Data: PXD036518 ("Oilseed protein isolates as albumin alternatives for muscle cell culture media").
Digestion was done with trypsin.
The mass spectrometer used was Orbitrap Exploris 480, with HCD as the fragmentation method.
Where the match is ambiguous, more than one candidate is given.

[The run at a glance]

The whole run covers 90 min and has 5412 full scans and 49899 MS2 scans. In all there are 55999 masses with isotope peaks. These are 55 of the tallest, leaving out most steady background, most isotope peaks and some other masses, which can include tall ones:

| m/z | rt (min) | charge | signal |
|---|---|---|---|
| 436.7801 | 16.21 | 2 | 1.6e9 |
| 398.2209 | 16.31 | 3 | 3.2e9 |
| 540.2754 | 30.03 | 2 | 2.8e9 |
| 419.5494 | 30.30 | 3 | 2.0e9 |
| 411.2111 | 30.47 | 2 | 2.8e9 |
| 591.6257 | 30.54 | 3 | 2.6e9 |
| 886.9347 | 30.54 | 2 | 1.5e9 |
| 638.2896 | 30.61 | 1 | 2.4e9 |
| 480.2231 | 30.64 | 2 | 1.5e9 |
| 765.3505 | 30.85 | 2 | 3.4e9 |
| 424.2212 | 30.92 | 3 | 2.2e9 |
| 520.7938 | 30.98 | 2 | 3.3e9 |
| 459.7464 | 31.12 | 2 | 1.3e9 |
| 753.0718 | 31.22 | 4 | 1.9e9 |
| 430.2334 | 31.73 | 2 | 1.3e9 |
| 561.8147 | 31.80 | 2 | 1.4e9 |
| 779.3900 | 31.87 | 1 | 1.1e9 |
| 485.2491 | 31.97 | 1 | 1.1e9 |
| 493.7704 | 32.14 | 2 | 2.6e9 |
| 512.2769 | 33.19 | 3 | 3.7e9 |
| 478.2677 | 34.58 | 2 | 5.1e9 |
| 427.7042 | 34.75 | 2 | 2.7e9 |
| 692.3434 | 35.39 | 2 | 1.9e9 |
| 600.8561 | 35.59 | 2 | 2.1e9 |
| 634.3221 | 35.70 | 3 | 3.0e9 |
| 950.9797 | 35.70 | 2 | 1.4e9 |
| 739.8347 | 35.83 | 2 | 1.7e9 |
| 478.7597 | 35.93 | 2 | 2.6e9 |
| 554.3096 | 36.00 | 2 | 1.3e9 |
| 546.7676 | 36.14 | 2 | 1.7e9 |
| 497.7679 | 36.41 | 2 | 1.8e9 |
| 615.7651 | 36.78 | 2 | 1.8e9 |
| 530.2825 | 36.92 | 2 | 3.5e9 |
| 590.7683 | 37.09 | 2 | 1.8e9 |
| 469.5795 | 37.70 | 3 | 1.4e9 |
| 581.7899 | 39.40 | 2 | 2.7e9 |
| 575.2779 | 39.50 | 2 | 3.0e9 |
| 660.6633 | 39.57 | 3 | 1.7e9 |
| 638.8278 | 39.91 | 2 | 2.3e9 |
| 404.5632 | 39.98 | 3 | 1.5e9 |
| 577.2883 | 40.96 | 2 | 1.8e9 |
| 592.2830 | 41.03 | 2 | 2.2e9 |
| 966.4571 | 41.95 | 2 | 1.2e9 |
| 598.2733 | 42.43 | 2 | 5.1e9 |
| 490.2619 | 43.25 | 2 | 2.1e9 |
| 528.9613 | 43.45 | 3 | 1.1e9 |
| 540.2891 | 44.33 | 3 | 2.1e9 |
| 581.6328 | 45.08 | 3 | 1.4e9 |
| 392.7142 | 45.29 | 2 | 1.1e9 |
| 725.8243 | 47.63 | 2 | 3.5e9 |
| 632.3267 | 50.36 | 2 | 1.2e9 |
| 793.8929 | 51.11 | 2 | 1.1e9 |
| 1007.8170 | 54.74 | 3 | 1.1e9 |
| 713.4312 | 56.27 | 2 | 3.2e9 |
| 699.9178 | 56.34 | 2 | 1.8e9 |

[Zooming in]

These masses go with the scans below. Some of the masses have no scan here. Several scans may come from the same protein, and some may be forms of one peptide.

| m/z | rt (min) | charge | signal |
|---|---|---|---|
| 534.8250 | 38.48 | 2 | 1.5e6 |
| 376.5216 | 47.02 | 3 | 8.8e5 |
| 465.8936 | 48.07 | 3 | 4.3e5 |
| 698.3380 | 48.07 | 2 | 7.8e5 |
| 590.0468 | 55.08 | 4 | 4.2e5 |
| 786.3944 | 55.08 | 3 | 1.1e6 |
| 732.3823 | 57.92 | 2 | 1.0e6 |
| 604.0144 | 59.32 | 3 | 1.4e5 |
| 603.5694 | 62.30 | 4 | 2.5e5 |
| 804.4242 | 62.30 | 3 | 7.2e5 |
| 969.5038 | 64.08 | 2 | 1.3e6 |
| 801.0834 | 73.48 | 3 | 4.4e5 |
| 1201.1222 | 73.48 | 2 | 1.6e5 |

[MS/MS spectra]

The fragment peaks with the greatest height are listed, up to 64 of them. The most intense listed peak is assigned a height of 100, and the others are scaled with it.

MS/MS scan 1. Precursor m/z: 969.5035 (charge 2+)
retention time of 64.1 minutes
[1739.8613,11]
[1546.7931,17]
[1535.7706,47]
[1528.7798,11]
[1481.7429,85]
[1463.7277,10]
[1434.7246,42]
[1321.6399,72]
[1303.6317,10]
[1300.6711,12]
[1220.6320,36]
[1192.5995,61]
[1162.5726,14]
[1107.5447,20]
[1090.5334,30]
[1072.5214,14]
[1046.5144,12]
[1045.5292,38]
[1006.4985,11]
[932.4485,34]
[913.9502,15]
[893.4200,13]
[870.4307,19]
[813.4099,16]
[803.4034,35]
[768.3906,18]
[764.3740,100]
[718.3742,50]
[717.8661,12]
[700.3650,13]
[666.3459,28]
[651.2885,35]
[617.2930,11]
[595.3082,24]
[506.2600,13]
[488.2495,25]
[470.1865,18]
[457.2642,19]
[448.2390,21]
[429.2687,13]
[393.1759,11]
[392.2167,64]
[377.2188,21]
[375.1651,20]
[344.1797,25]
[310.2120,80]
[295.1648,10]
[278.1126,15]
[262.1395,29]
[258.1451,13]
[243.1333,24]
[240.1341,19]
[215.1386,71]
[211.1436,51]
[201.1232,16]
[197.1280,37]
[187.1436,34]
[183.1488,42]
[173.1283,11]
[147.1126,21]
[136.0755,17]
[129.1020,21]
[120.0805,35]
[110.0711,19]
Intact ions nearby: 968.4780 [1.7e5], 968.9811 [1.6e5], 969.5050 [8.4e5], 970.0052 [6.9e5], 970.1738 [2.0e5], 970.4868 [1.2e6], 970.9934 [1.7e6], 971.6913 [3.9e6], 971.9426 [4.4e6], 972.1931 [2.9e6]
What each peak is: 295.1648 y2, 392.2167 y3, 718.3742 y7, 1481.7429 y14, 215.1386 b2, 457.2642 b4, 1107.5447 b10, 1220.6320 b11, 1546.7931 b15, 700.3650 y7-H2O, 1463.7277 y14-H2O, 197.1280 b2-H2O, 310.2120 b3-H2O, 1528.7798 b15-H2O, 187.1436 a2, 429.2687 a4, 344.1797 internal TLE, 651.2885 internal PGDMIH, 110.0711 imm H, 136.0755 imm Y
Potential peptides:
- ITLEPGDMIHIPAGTPLY (90%)

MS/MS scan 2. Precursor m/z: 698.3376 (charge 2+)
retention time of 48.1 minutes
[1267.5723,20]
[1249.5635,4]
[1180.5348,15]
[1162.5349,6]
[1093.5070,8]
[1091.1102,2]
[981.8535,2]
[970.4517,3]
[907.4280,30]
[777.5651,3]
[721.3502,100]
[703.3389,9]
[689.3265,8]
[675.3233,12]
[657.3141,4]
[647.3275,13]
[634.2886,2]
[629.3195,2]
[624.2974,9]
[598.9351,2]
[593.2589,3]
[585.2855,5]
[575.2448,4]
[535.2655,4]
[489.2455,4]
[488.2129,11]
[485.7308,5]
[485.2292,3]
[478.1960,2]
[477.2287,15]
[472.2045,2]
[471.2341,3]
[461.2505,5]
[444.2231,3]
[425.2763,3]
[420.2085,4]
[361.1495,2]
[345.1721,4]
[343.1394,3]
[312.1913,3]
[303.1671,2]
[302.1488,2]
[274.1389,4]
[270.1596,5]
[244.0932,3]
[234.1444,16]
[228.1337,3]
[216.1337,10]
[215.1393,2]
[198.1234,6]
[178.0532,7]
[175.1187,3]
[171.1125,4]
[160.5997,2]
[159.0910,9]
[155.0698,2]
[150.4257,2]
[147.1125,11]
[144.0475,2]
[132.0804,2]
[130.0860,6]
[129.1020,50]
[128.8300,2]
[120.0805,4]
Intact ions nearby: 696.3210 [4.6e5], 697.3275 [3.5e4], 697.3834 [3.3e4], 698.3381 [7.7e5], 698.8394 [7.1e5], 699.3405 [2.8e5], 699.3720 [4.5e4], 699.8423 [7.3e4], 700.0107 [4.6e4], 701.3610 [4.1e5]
What each peak is: 147.1125 y1, 234.1444 y2, 420.2085 y4, 477.2287 y5, 624.2974 y6, 721.3502 y7, 907.4280 y8, 1093.5070 y9, 1180.5348 y10, 1267.5723 y11, 634.2886 y11^2+, 216.1337 b2, 303.1671 b3, 489.2455 b4, 675.3233 b5, 1162.5349 b10, 1249.5635 b11, 129.1020 y1-H2O, 130.0860 y1-NH3, 345.1721 y3-H2O, 703.3389 y7-H2O, 198.1234 b2-H2O, 471.2341 b4-H2O, 657.3141 b5-H2O, 461.2505 a4, 647.3275 a5, 689.3265 p-H2O^2+, 244.0932 internal GGE, 302.1488 internal PFG, 343.1394 internal SSW-H2O, 361.1495 internal SSW, 488.2129 internal PFGGE, 575.2448 internal PFGGES, 120.0805 imm F, 159.0910 imm W
Potential peptides:
- KSSWWPFGGESK (99%)

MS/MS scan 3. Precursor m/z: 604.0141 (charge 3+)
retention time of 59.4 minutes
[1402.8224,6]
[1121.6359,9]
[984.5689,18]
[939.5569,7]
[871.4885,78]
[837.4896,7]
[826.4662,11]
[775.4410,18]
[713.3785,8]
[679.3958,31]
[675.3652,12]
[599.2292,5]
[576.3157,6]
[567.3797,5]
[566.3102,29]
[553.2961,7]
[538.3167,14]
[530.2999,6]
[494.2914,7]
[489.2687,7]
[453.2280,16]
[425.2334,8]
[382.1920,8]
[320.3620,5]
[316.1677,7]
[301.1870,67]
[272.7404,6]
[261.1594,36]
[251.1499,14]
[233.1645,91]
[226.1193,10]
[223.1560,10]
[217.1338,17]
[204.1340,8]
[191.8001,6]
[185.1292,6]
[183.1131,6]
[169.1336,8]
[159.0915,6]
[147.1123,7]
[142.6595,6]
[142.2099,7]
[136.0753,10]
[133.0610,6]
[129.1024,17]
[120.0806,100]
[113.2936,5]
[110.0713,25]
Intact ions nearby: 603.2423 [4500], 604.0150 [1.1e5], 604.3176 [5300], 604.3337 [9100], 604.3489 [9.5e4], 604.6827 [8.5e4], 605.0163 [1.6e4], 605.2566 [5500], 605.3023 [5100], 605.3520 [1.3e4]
What each peak is: 147.1123 y1, 204.1340 y2, 301.1870 y3, 489.2687 y5, 675.3652 y7, 871.4885 y9, 984.5689 y10, 1121.6359 y11, 775.4410 y15^2+, 261.1594 b2, 576.3157 b5, 826.4662 b7, 939.5569 b8, 129.1024 y1-H2O, 233.1645 a2, 185.1292 internal LA, 223.1560 internal LH-CO, 251.1499 internal LH, 316.1677 internal LAM, 382.1920 internal MLH, 453.2280 internal AMLH, 110.0713 imm H, 120.0806 imm F
Potential peptides:
- LFLAMLHIPVSVSTPGK (99%)

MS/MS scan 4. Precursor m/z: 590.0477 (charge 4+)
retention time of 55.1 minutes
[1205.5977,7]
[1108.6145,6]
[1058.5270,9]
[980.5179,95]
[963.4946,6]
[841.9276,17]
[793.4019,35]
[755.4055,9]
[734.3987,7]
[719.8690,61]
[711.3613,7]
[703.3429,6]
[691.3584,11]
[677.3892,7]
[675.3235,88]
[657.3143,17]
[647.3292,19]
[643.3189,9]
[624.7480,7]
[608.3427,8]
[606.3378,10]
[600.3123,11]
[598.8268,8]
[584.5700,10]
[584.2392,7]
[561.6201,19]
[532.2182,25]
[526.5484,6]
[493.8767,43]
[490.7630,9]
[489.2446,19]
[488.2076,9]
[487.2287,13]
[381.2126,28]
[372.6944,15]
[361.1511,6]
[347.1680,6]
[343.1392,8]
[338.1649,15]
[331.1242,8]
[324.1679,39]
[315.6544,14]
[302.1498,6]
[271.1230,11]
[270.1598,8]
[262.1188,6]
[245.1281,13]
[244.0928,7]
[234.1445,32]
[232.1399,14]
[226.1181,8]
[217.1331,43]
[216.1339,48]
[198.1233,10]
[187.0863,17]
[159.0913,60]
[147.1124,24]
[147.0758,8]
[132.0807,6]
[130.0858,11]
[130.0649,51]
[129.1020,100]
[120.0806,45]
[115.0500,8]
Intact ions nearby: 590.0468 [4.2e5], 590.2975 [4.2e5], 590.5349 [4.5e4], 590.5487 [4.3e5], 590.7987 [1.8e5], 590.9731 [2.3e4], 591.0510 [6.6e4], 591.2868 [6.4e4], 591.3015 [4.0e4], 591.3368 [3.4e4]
Compared with scan 2, the neutral mass is about 961.50 Da heavier. Recurring here: that scan's b2, b4, b5, y1 and y2.
What each peak is: 147.1124 y1, 234.1445 y2, 381.2126 y3, 608.3427 y5, 755.4055 y6, 980.5179 y8, 490.7630 y8^2+, 1108.6145 y9, 691.3584 y12^2+, 719.8690 y13^2+, 793.4019 y14^2+, 841.9276 y15^2+, 561.6201 y15^3+, 216.1339 b2, 489.2446 b4, 245.1281 b4^2+, 675.3235 b5, 338.1649 b5^2+, 129.1020 y1-H2O, 130.0858 y1-NH3, 963.4946 y8-NH3, 711.3613 y13-NH3^2+, 198.1233 b2-H2O, 657.3143 b5-H2O, 647.3292 a5, 115.0500 internal GG, 226.1181 internal PQ, 244.0928 internal GGE, 262.1188 internal FN, 302.1498 internal PFG, 331.1242 internal GGES, 343.1392 internal SSW-H2O, 361.1511 internal SSW, 487.2287 internal PQFN, 600.3123 internal PQFNI, 120.0806 imm F, 159.0913 imm W
Potential peptides:
- KSSWWPFGGESKPQFNIFSK (99%)

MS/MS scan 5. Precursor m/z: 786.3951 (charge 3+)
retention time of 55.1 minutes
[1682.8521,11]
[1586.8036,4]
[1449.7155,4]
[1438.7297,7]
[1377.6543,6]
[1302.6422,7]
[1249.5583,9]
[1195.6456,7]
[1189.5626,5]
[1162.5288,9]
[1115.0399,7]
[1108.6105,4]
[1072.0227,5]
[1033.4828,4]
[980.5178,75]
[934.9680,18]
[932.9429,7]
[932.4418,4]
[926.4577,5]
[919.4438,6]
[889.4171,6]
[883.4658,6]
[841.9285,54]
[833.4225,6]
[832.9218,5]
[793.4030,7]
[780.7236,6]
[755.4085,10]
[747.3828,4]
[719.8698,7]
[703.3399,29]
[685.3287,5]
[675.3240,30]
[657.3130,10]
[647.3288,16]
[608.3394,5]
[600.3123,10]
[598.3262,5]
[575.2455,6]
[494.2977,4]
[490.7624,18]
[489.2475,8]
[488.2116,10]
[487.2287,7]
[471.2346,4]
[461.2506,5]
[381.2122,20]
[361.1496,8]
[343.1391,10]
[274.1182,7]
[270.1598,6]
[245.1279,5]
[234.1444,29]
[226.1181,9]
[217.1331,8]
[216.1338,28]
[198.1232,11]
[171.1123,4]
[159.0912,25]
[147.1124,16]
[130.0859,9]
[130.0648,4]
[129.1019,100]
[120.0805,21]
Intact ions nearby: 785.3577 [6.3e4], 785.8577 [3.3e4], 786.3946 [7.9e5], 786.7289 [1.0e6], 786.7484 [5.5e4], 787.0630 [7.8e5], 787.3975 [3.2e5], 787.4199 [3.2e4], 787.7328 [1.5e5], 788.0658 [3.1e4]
Same neutral mass as scan 4, at another charge and at about the same time. Recurring here: that scan's y5, y6, y8, y8^2+, y9, y13^2+, y14^2+ and y15^2+.
What each peak is: 147.1124 y1, 234.1444 y2, 381.2122 y3, 494.2977 y4, 608.3394 y5, 755.4085 y6, 883.4658 y7, 980.5178 y8, 490.7624 y8^2+, 1108.6105 y9, 1195.6456 y10, 598.3262 y10^2+, 1438.7297 y13, 719.8698 y13^2+, 793.4030 y14^2+, 1682.8521 y15, 841.9285 y15^2+, 934.9680 y16^2+, 1115.0399 y19^2+, 216.1338 b2, 489.2475 b4, 245.1279 b4^2+, 675.3240 b5, 919.4438 b7, 1033.4828 b9, 1162.5288 b10, 1249.5583 b11, 1377.6543 b12, 932.4418 b16^2+, 129.1019 y1-H2O, 130.0859 y1-NH3, 832.9218 y15-H2O^2+, 833.4225 y15-NH3^2+, 926.4577 y16-NH3^2+, 198.1232 b2-H2O, 471.2346 b4-H2O, 657.3130 b5-H2O, 461.2506 a4, 647.3288 a5, 780.7236 p-NH3^3+, 226.1181 internal PQ, 274.1182 internal SW, 343.1391 internal SSW-H2O, 361.1496 internal SSW, 487.2287 internal PQFN, 488.2116 internal PFGGE, 575.2455 internal PFGGES, 600.3123 internal PQFNI, 747.3828 internal PQFNIF, 120.0805 imm F, 159.0912 imm W, 932.9429 b16^2+ isotope
Potential peptides:
- KSSWWPFGGESKPQFNIFSK (99%)

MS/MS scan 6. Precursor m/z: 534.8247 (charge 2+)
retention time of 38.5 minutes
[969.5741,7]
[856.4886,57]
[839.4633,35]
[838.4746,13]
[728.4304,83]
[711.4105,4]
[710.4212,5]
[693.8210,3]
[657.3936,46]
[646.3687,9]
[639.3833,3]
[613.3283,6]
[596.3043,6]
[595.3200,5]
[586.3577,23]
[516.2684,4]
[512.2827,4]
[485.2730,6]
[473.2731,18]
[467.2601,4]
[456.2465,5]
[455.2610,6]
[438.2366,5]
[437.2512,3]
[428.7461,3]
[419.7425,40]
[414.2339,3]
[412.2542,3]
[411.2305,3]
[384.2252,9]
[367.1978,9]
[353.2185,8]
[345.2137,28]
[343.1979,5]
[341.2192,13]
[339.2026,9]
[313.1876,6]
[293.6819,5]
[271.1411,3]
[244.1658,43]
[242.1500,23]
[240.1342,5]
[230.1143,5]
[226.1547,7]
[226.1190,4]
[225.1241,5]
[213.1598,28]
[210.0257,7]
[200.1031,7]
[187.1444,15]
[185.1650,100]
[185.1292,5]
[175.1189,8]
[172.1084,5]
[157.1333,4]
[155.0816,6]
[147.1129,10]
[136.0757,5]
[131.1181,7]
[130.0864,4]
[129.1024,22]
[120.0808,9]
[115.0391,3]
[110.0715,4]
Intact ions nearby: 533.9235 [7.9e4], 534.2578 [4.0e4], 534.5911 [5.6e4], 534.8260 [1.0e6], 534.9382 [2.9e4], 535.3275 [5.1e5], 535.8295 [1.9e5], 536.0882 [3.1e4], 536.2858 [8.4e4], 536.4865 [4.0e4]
What each peak is: 147.1129 y1, 244.1658 y2, 345.2137 y3, 473.2731 y4, 586.3577 y5, 293.6819 y5^2+, 657.3936 y6, 728.4304 y7, 856.4886 y8, 428.7461 y8^2+, 969.5741 y9, 213.1598 b2, 341.2192 b3, 412.2542 b4, 129.1024 y1-H2O, 130.0864 y1-NH3, 226.1547 y2-H2O, 455.2610 y4-H2O, 456.2465 y4-NH3, 639.3833 y6-H2O, 710.4212 y7-H2O, 711.4105 y7-NH3, 838.4746 y8-H2O, 839.4633 y8-NH3, 419.7425 y8-H2O^2+, 185.1650 a2, 157.1333 internal AL-CO, 172.1084 internal QA-CO, 185.1292 internal AL, 200.1031 internal QA, 230.1143 internal QT, 242.1500 internal LQ, 271.1411 internal QAA, 313.1876 internal LQA, 343.1979 internal LQT, 384.2252 internal LQAA, 414.2339 internal ALQT
Potential peptides:
- VLQAALQTPK (99%)

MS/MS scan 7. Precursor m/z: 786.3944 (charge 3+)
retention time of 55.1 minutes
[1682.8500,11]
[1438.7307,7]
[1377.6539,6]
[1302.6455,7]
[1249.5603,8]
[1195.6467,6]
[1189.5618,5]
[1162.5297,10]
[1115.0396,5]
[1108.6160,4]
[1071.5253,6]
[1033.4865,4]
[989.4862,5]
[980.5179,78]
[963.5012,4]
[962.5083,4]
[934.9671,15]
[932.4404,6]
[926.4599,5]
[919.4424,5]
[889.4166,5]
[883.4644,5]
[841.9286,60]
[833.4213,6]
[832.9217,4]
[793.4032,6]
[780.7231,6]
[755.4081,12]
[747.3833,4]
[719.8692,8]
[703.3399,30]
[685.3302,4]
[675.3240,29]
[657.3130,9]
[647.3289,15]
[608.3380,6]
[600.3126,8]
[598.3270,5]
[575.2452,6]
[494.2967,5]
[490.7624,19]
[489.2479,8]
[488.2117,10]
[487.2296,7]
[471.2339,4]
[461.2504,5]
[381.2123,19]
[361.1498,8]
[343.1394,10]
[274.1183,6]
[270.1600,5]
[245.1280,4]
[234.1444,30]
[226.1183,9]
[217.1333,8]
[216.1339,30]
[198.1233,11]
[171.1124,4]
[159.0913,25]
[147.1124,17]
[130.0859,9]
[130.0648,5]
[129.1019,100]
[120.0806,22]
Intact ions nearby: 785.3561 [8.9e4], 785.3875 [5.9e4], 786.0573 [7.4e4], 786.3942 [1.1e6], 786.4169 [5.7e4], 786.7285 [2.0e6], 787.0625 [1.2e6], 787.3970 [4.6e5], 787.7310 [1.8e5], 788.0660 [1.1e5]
The same neutral mass as scan 4, in a different charge state and at about the same time. Shared peaks include that scan's y5, y6, y8, y8^2+, y9, y13^2+, y14^2+ and y15^2+.
What each peak is: 147.1124 y1, 234.1444 y2, 381.2123 y3, 494.2967 y4, 608.3380 y5, 755.4081 y6, 883.4644 y7, 980.5179 y8, 490.7624 y8^2+, 1108.6160 y9, 1195.6467 y10, 598.3270 y10^2+, 1438.7307 y13, 719.8692 y13^2+, 793.4032 y14^2+, 1682.8500 y15, 841.9286 y15^2+, 934.9671 y16^2+, 1071.5253 y18^2+, 1115.0396 y19^2+, 216.1339 b2, 489.2479 b4, 245.1280 b4^2+, 675.3240 b5, 919.4424 b7, 1033.4865 b9, 1162.5297 b10, 1249.5603 b11, 1377.6539 b12, 932.4404 b16^2+, 129.1019 y1-H2O, 130.0859 y1-NH3, 962.5083 y8-H2O, 832.9217 y15-H2O^2+, 833.4213 y15-NH3^2+, 926.4599 y16-NH3^2+, 198.1233 b2-H2O, 471.2339 b4-H2O, 657.3130 b5-H2O, 461.2504 a4, 647.3289 a5, 780.7231 p-NH3^3+, 226.1183 internal PQ, 274.1183 internal SW, 343.1394 internal SSW-H2O, 361.1498 internal SSW, 487.2296 internal PQFN, 488.2117 internal PFGGE, 575.2452 internal PFGGES, 600.3126 internal PQFNI, 747.3833 internal PQFNIF, 120.0806 imm F, 159.0913 imm W
Potential peptides:
- KSSWWPFGGESKPQFNIFSK (99%)

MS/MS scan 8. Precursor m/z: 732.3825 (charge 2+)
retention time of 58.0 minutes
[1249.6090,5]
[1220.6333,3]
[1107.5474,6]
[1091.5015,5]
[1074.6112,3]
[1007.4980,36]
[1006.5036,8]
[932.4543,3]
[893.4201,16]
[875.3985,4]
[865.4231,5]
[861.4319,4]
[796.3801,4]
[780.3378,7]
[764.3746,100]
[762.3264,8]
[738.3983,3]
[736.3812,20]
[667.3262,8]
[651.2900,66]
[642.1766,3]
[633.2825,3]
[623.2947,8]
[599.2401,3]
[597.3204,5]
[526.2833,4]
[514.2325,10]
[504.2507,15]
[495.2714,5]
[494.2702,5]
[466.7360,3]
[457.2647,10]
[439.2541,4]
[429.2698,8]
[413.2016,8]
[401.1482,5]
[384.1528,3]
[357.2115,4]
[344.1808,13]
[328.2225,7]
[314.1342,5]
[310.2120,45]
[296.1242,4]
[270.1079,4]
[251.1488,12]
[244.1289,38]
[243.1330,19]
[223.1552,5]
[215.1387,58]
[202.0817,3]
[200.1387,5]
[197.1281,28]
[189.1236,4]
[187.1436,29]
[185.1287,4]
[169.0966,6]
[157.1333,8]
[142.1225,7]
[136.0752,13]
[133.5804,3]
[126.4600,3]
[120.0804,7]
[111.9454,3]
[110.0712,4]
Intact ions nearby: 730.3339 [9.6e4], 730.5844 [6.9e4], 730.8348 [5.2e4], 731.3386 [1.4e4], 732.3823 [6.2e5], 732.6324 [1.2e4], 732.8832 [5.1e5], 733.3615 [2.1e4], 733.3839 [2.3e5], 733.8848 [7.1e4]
Compared with scan 1, the neutral mass is about 474.24 Da lighter. Shared peaks include scan 1's b2, b4, b10 and b11. Moved by the same mass: scan 1's y7 to 244.1289 (y3 here), y14 to 1007.4980 (y10 here).
What each peak is: 244.1289 y3, 357.2115 y4, 494.2702 y5, 738.3983 y7, 1007.4980 y10, 504.2507 y10^2+, 215.1387 b2, 328.2225 b3, 457.2647 b4, 1107.5474 b10, 1220.6333 b11, 197.1281 b2-H2O, 310.2120 b3-H2O, 439.2541 b4-H2O, 187.1436 a2, 429.2698 a4, 270.1079 internal PGD, 344.1808 internal TLE, 401.1482 internal PGDM, 495.2714 internal MIHI, 514.2325 internal PGDMI, 651.2900 internal PGDMIH, 110.0712 imm H
Potential peptides:
- ITLEPGDMIHIPAG (99%)

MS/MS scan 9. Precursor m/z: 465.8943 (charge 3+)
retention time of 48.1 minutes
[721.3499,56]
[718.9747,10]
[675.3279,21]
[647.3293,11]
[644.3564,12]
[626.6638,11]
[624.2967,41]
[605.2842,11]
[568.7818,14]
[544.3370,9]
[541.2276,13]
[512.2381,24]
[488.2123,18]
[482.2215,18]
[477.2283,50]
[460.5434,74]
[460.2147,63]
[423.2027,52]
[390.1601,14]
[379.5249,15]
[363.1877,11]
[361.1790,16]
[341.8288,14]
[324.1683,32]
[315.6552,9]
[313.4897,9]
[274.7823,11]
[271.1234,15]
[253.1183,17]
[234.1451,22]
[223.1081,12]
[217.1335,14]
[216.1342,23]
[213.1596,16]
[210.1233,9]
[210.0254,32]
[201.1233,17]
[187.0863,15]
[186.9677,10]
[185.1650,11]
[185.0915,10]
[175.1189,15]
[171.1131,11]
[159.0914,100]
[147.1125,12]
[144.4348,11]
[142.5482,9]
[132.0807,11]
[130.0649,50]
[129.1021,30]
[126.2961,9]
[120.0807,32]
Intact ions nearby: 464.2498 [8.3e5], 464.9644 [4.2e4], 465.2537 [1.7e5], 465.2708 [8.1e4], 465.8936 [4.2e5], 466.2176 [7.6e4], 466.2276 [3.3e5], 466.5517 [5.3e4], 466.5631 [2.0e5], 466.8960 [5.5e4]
Same neutral mass as scan 2, in a different charge state and at about the same time. Recurring here: scan 2's b2, b5, y1, y2, y5, y6 and y7.
What each peak is: 147.1125 y1, 234.1451 y2, 363.1877 y3, 477.2283 y5, 624.2967 y6, 721.3499 y7, 361.1790 y7^2+, 216.1342 b2, 675.3279 b5, 129.1021 y1-H2O, 647.3293 a5, 460.2147 p-NH3^3+, 488.2123 internal PFGGE, 120.0807 imm F, 159.0914 imm W
Potential peptides:
- KSSWWPFGGESK (99%)

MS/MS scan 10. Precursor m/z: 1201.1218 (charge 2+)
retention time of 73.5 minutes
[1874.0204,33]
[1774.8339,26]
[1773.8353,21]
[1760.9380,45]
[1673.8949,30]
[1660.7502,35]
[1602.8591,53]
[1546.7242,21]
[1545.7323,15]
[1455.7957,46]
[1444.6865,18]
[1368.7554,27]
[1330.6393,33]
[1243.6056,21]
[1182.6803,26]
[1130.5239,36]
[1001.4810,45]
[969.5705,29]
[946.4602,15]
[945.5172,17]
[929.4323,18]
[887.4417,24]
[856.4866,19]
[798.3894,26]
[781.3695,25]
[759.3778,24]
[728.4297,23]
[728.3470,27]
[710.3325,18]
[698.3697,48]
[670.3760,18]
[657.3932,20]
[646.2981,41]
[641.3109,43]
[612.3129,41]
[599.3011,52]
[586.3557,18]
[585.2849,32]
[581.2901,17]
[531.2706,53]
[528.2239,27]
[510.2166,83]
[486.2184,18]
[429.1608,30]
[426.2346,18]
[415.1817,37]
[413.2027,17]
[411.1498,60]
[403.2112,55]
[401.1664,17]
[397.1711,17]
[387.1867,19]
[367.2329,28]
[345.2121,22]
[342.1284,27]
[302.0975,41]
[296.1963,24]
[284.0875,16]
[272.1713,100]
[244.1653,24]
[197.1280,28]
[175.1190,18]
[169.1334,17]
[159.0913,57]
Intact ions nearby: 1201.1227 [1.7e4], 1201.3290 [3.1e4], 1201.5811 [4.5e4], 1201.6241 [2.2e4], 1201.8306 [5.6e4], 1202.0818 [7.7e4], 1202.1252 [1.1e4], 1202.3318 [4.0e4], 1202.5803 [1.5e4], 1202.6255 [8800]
Against scan 6, the neutral mass is about 1332.59 Da heavier. Recurring here: that scan's y2, y3, y5, y6, y7, y8 and y9.
What each peak is: 244.1653 y2, 345.2121 y3, 586.3557 y5, 657.3932 y6, 728.4297 y7, 856.4866 y8, 969.5705 y9, 1182.6803 y11, 1368.7554 y12, 1455.7957 y13, 1602.8591 y14, 1673.8949 y15, 1760.9380 y16, 1874.0204 y17, 342.1284 b3, 429.1608 b4, 528.2239 b5, 641.3109 b6, 728.3470 b7, 946.4602 b9, 411.1498 b4-H2O, 510.2166 b5-H2O, 710.3325 b7-H2O, 781.3695 b8-H2O, 401.1664 a4, 413.2027 internal PESV, 159.0913 imm W
Potential peptides:
- DPESVLSAFSWNVLQAALQTPK (99%)

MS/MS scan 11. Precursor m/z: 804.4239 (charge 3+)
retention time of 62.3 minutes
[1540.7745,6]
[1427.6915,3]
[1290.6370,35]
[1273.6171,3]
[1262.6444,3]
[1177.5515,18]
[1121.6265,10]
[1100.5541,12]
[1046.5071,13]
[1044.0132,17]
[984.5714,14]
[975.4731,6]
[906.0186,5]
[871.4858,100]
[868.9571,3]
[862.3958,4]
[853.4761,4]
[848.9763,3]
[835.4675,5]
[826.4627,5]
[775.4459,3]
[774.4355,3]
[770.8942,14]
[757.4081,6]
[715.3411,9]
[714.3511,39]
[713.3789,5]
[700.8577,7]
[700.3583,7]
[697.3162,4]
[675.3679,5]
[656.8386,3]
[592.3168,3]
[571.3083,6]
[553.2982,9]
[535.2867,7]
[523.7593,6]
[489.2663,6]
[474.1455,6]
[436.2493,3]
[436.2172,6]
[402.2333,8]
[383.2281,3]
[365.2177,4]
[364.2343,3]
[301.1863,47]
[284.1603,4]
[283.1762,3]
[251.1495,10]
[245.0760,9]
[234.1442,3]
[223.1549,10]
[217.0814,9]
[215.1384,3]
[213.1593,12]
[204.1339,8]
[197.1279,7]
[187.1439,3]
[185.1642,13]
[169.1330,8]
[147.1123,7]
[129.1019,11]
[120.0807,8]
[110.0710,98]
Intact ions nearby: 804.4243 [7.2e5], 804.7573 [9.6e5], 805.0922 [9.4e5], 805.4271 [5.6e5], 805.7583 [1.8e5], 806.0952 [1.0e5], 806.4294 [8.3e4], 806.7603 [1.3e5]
Relative to scan 3, this peptide measures about 601.23 Da heavier. The peaks in common include scan 3's y2, y3, y5, y7, y9, y10, y11 and y15^2+. Moved by the same mass: scan 3's b2 to 862.3958 (b7 here), b5 to 1177.5515 (b10 here), b7 to 1427.6915 (b12 here), b8 to 1540.7745 (b13 here).
What each peak is: 147.1123 y1, 204.1339 y2, 301.1863 y3, 402.2333 y4, 489.2663 y5, 675.3679 y7, 774.4355 y8, 871.4858 y9, 436.2493 y9^2+, 984.5714 y10, 1121.6265 y11, 775.4459 y15^2+, 848.9763 y16^2+, 245.0760 b2, 474.1455 b4, 862.3958 b7, 975.4731 b8, 1046.5071 b9, 523.7593 b9^2+, 1177.5515 b10, 1290.6370 b11, 1427.6915 b12, 714.3511 b12^2+, 1540.7745 b13, 770.8942 b13^2+, 868.9571 b15^2+, 129.1019 y1-H2O, 283.1762 y3-H2O, 284.1603 y3-NH3, 571.3083 y6-NH3, 757.4081 y8-NH3, 853.4761 y9-H2O, 697.3162 b6-H2O, 1273.6171 b11-NH3, 217.0814 a2, 1262.6444 a11, 169.1330 internal PV-CO, 197.1279 internal PV, 223.1549 internal LH-CO, 251.1495 internal LH, 364.2343 internal LHI, 383.2281 internal PVSV, 110.0710 imm H, 120.0807 imm F
Potential peptides:
- DENDKLFLAMLHIPVSVSTPGK (99%)

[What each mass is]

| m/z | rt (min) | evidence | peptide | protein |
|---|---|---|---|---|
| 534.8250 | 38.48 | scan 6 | VLQAALQTPK | SBP |
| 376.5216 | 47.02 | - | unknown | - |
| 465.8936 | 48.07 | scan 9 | KSSWWPFGGESK | SBP |
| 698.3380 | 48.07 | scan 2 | KSSWWPFGGESK | SBP |
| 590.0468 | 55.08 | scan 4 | KSSWWPFGGESKPQFNIFSK | SBP |
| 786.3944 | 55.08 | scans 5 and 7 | KSSWWPFGGESKPQFNIFSK | SBP |
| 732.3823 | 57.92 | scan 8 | ITLEPGDMIHIPAG | SBP |
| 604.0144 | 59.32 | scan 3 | LFLAMLHIPVSVSTPGK | SBP |
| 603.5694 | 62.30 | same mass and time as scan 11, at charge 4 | DENDKLFLAMLHIPVSVSTPGK | SBP |
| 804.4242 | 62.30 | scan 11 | DENDKLFLAMLHIPVSVSTPGK | SBP |
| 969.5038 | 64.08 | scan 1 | ITLEPGDMIHIPAGTPLY | SBP |
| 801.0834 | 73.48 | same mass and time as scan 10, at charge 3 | DPESVLSAFSWNVLQAALQTPK | SBP |
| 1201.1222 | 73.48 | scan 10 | DPESVLSAFSWNVLQAALQTPK | SBP |

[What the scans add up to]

- Scans 1, 2, 3, 4, 5, 6, 7, 8, 9, 10 and 11: 8 peptides of Sucrose-binding protein (SBP, Q04672). These scans cover residues 192-209, 214-235, 246-267 and 298-317 of its 524 residues.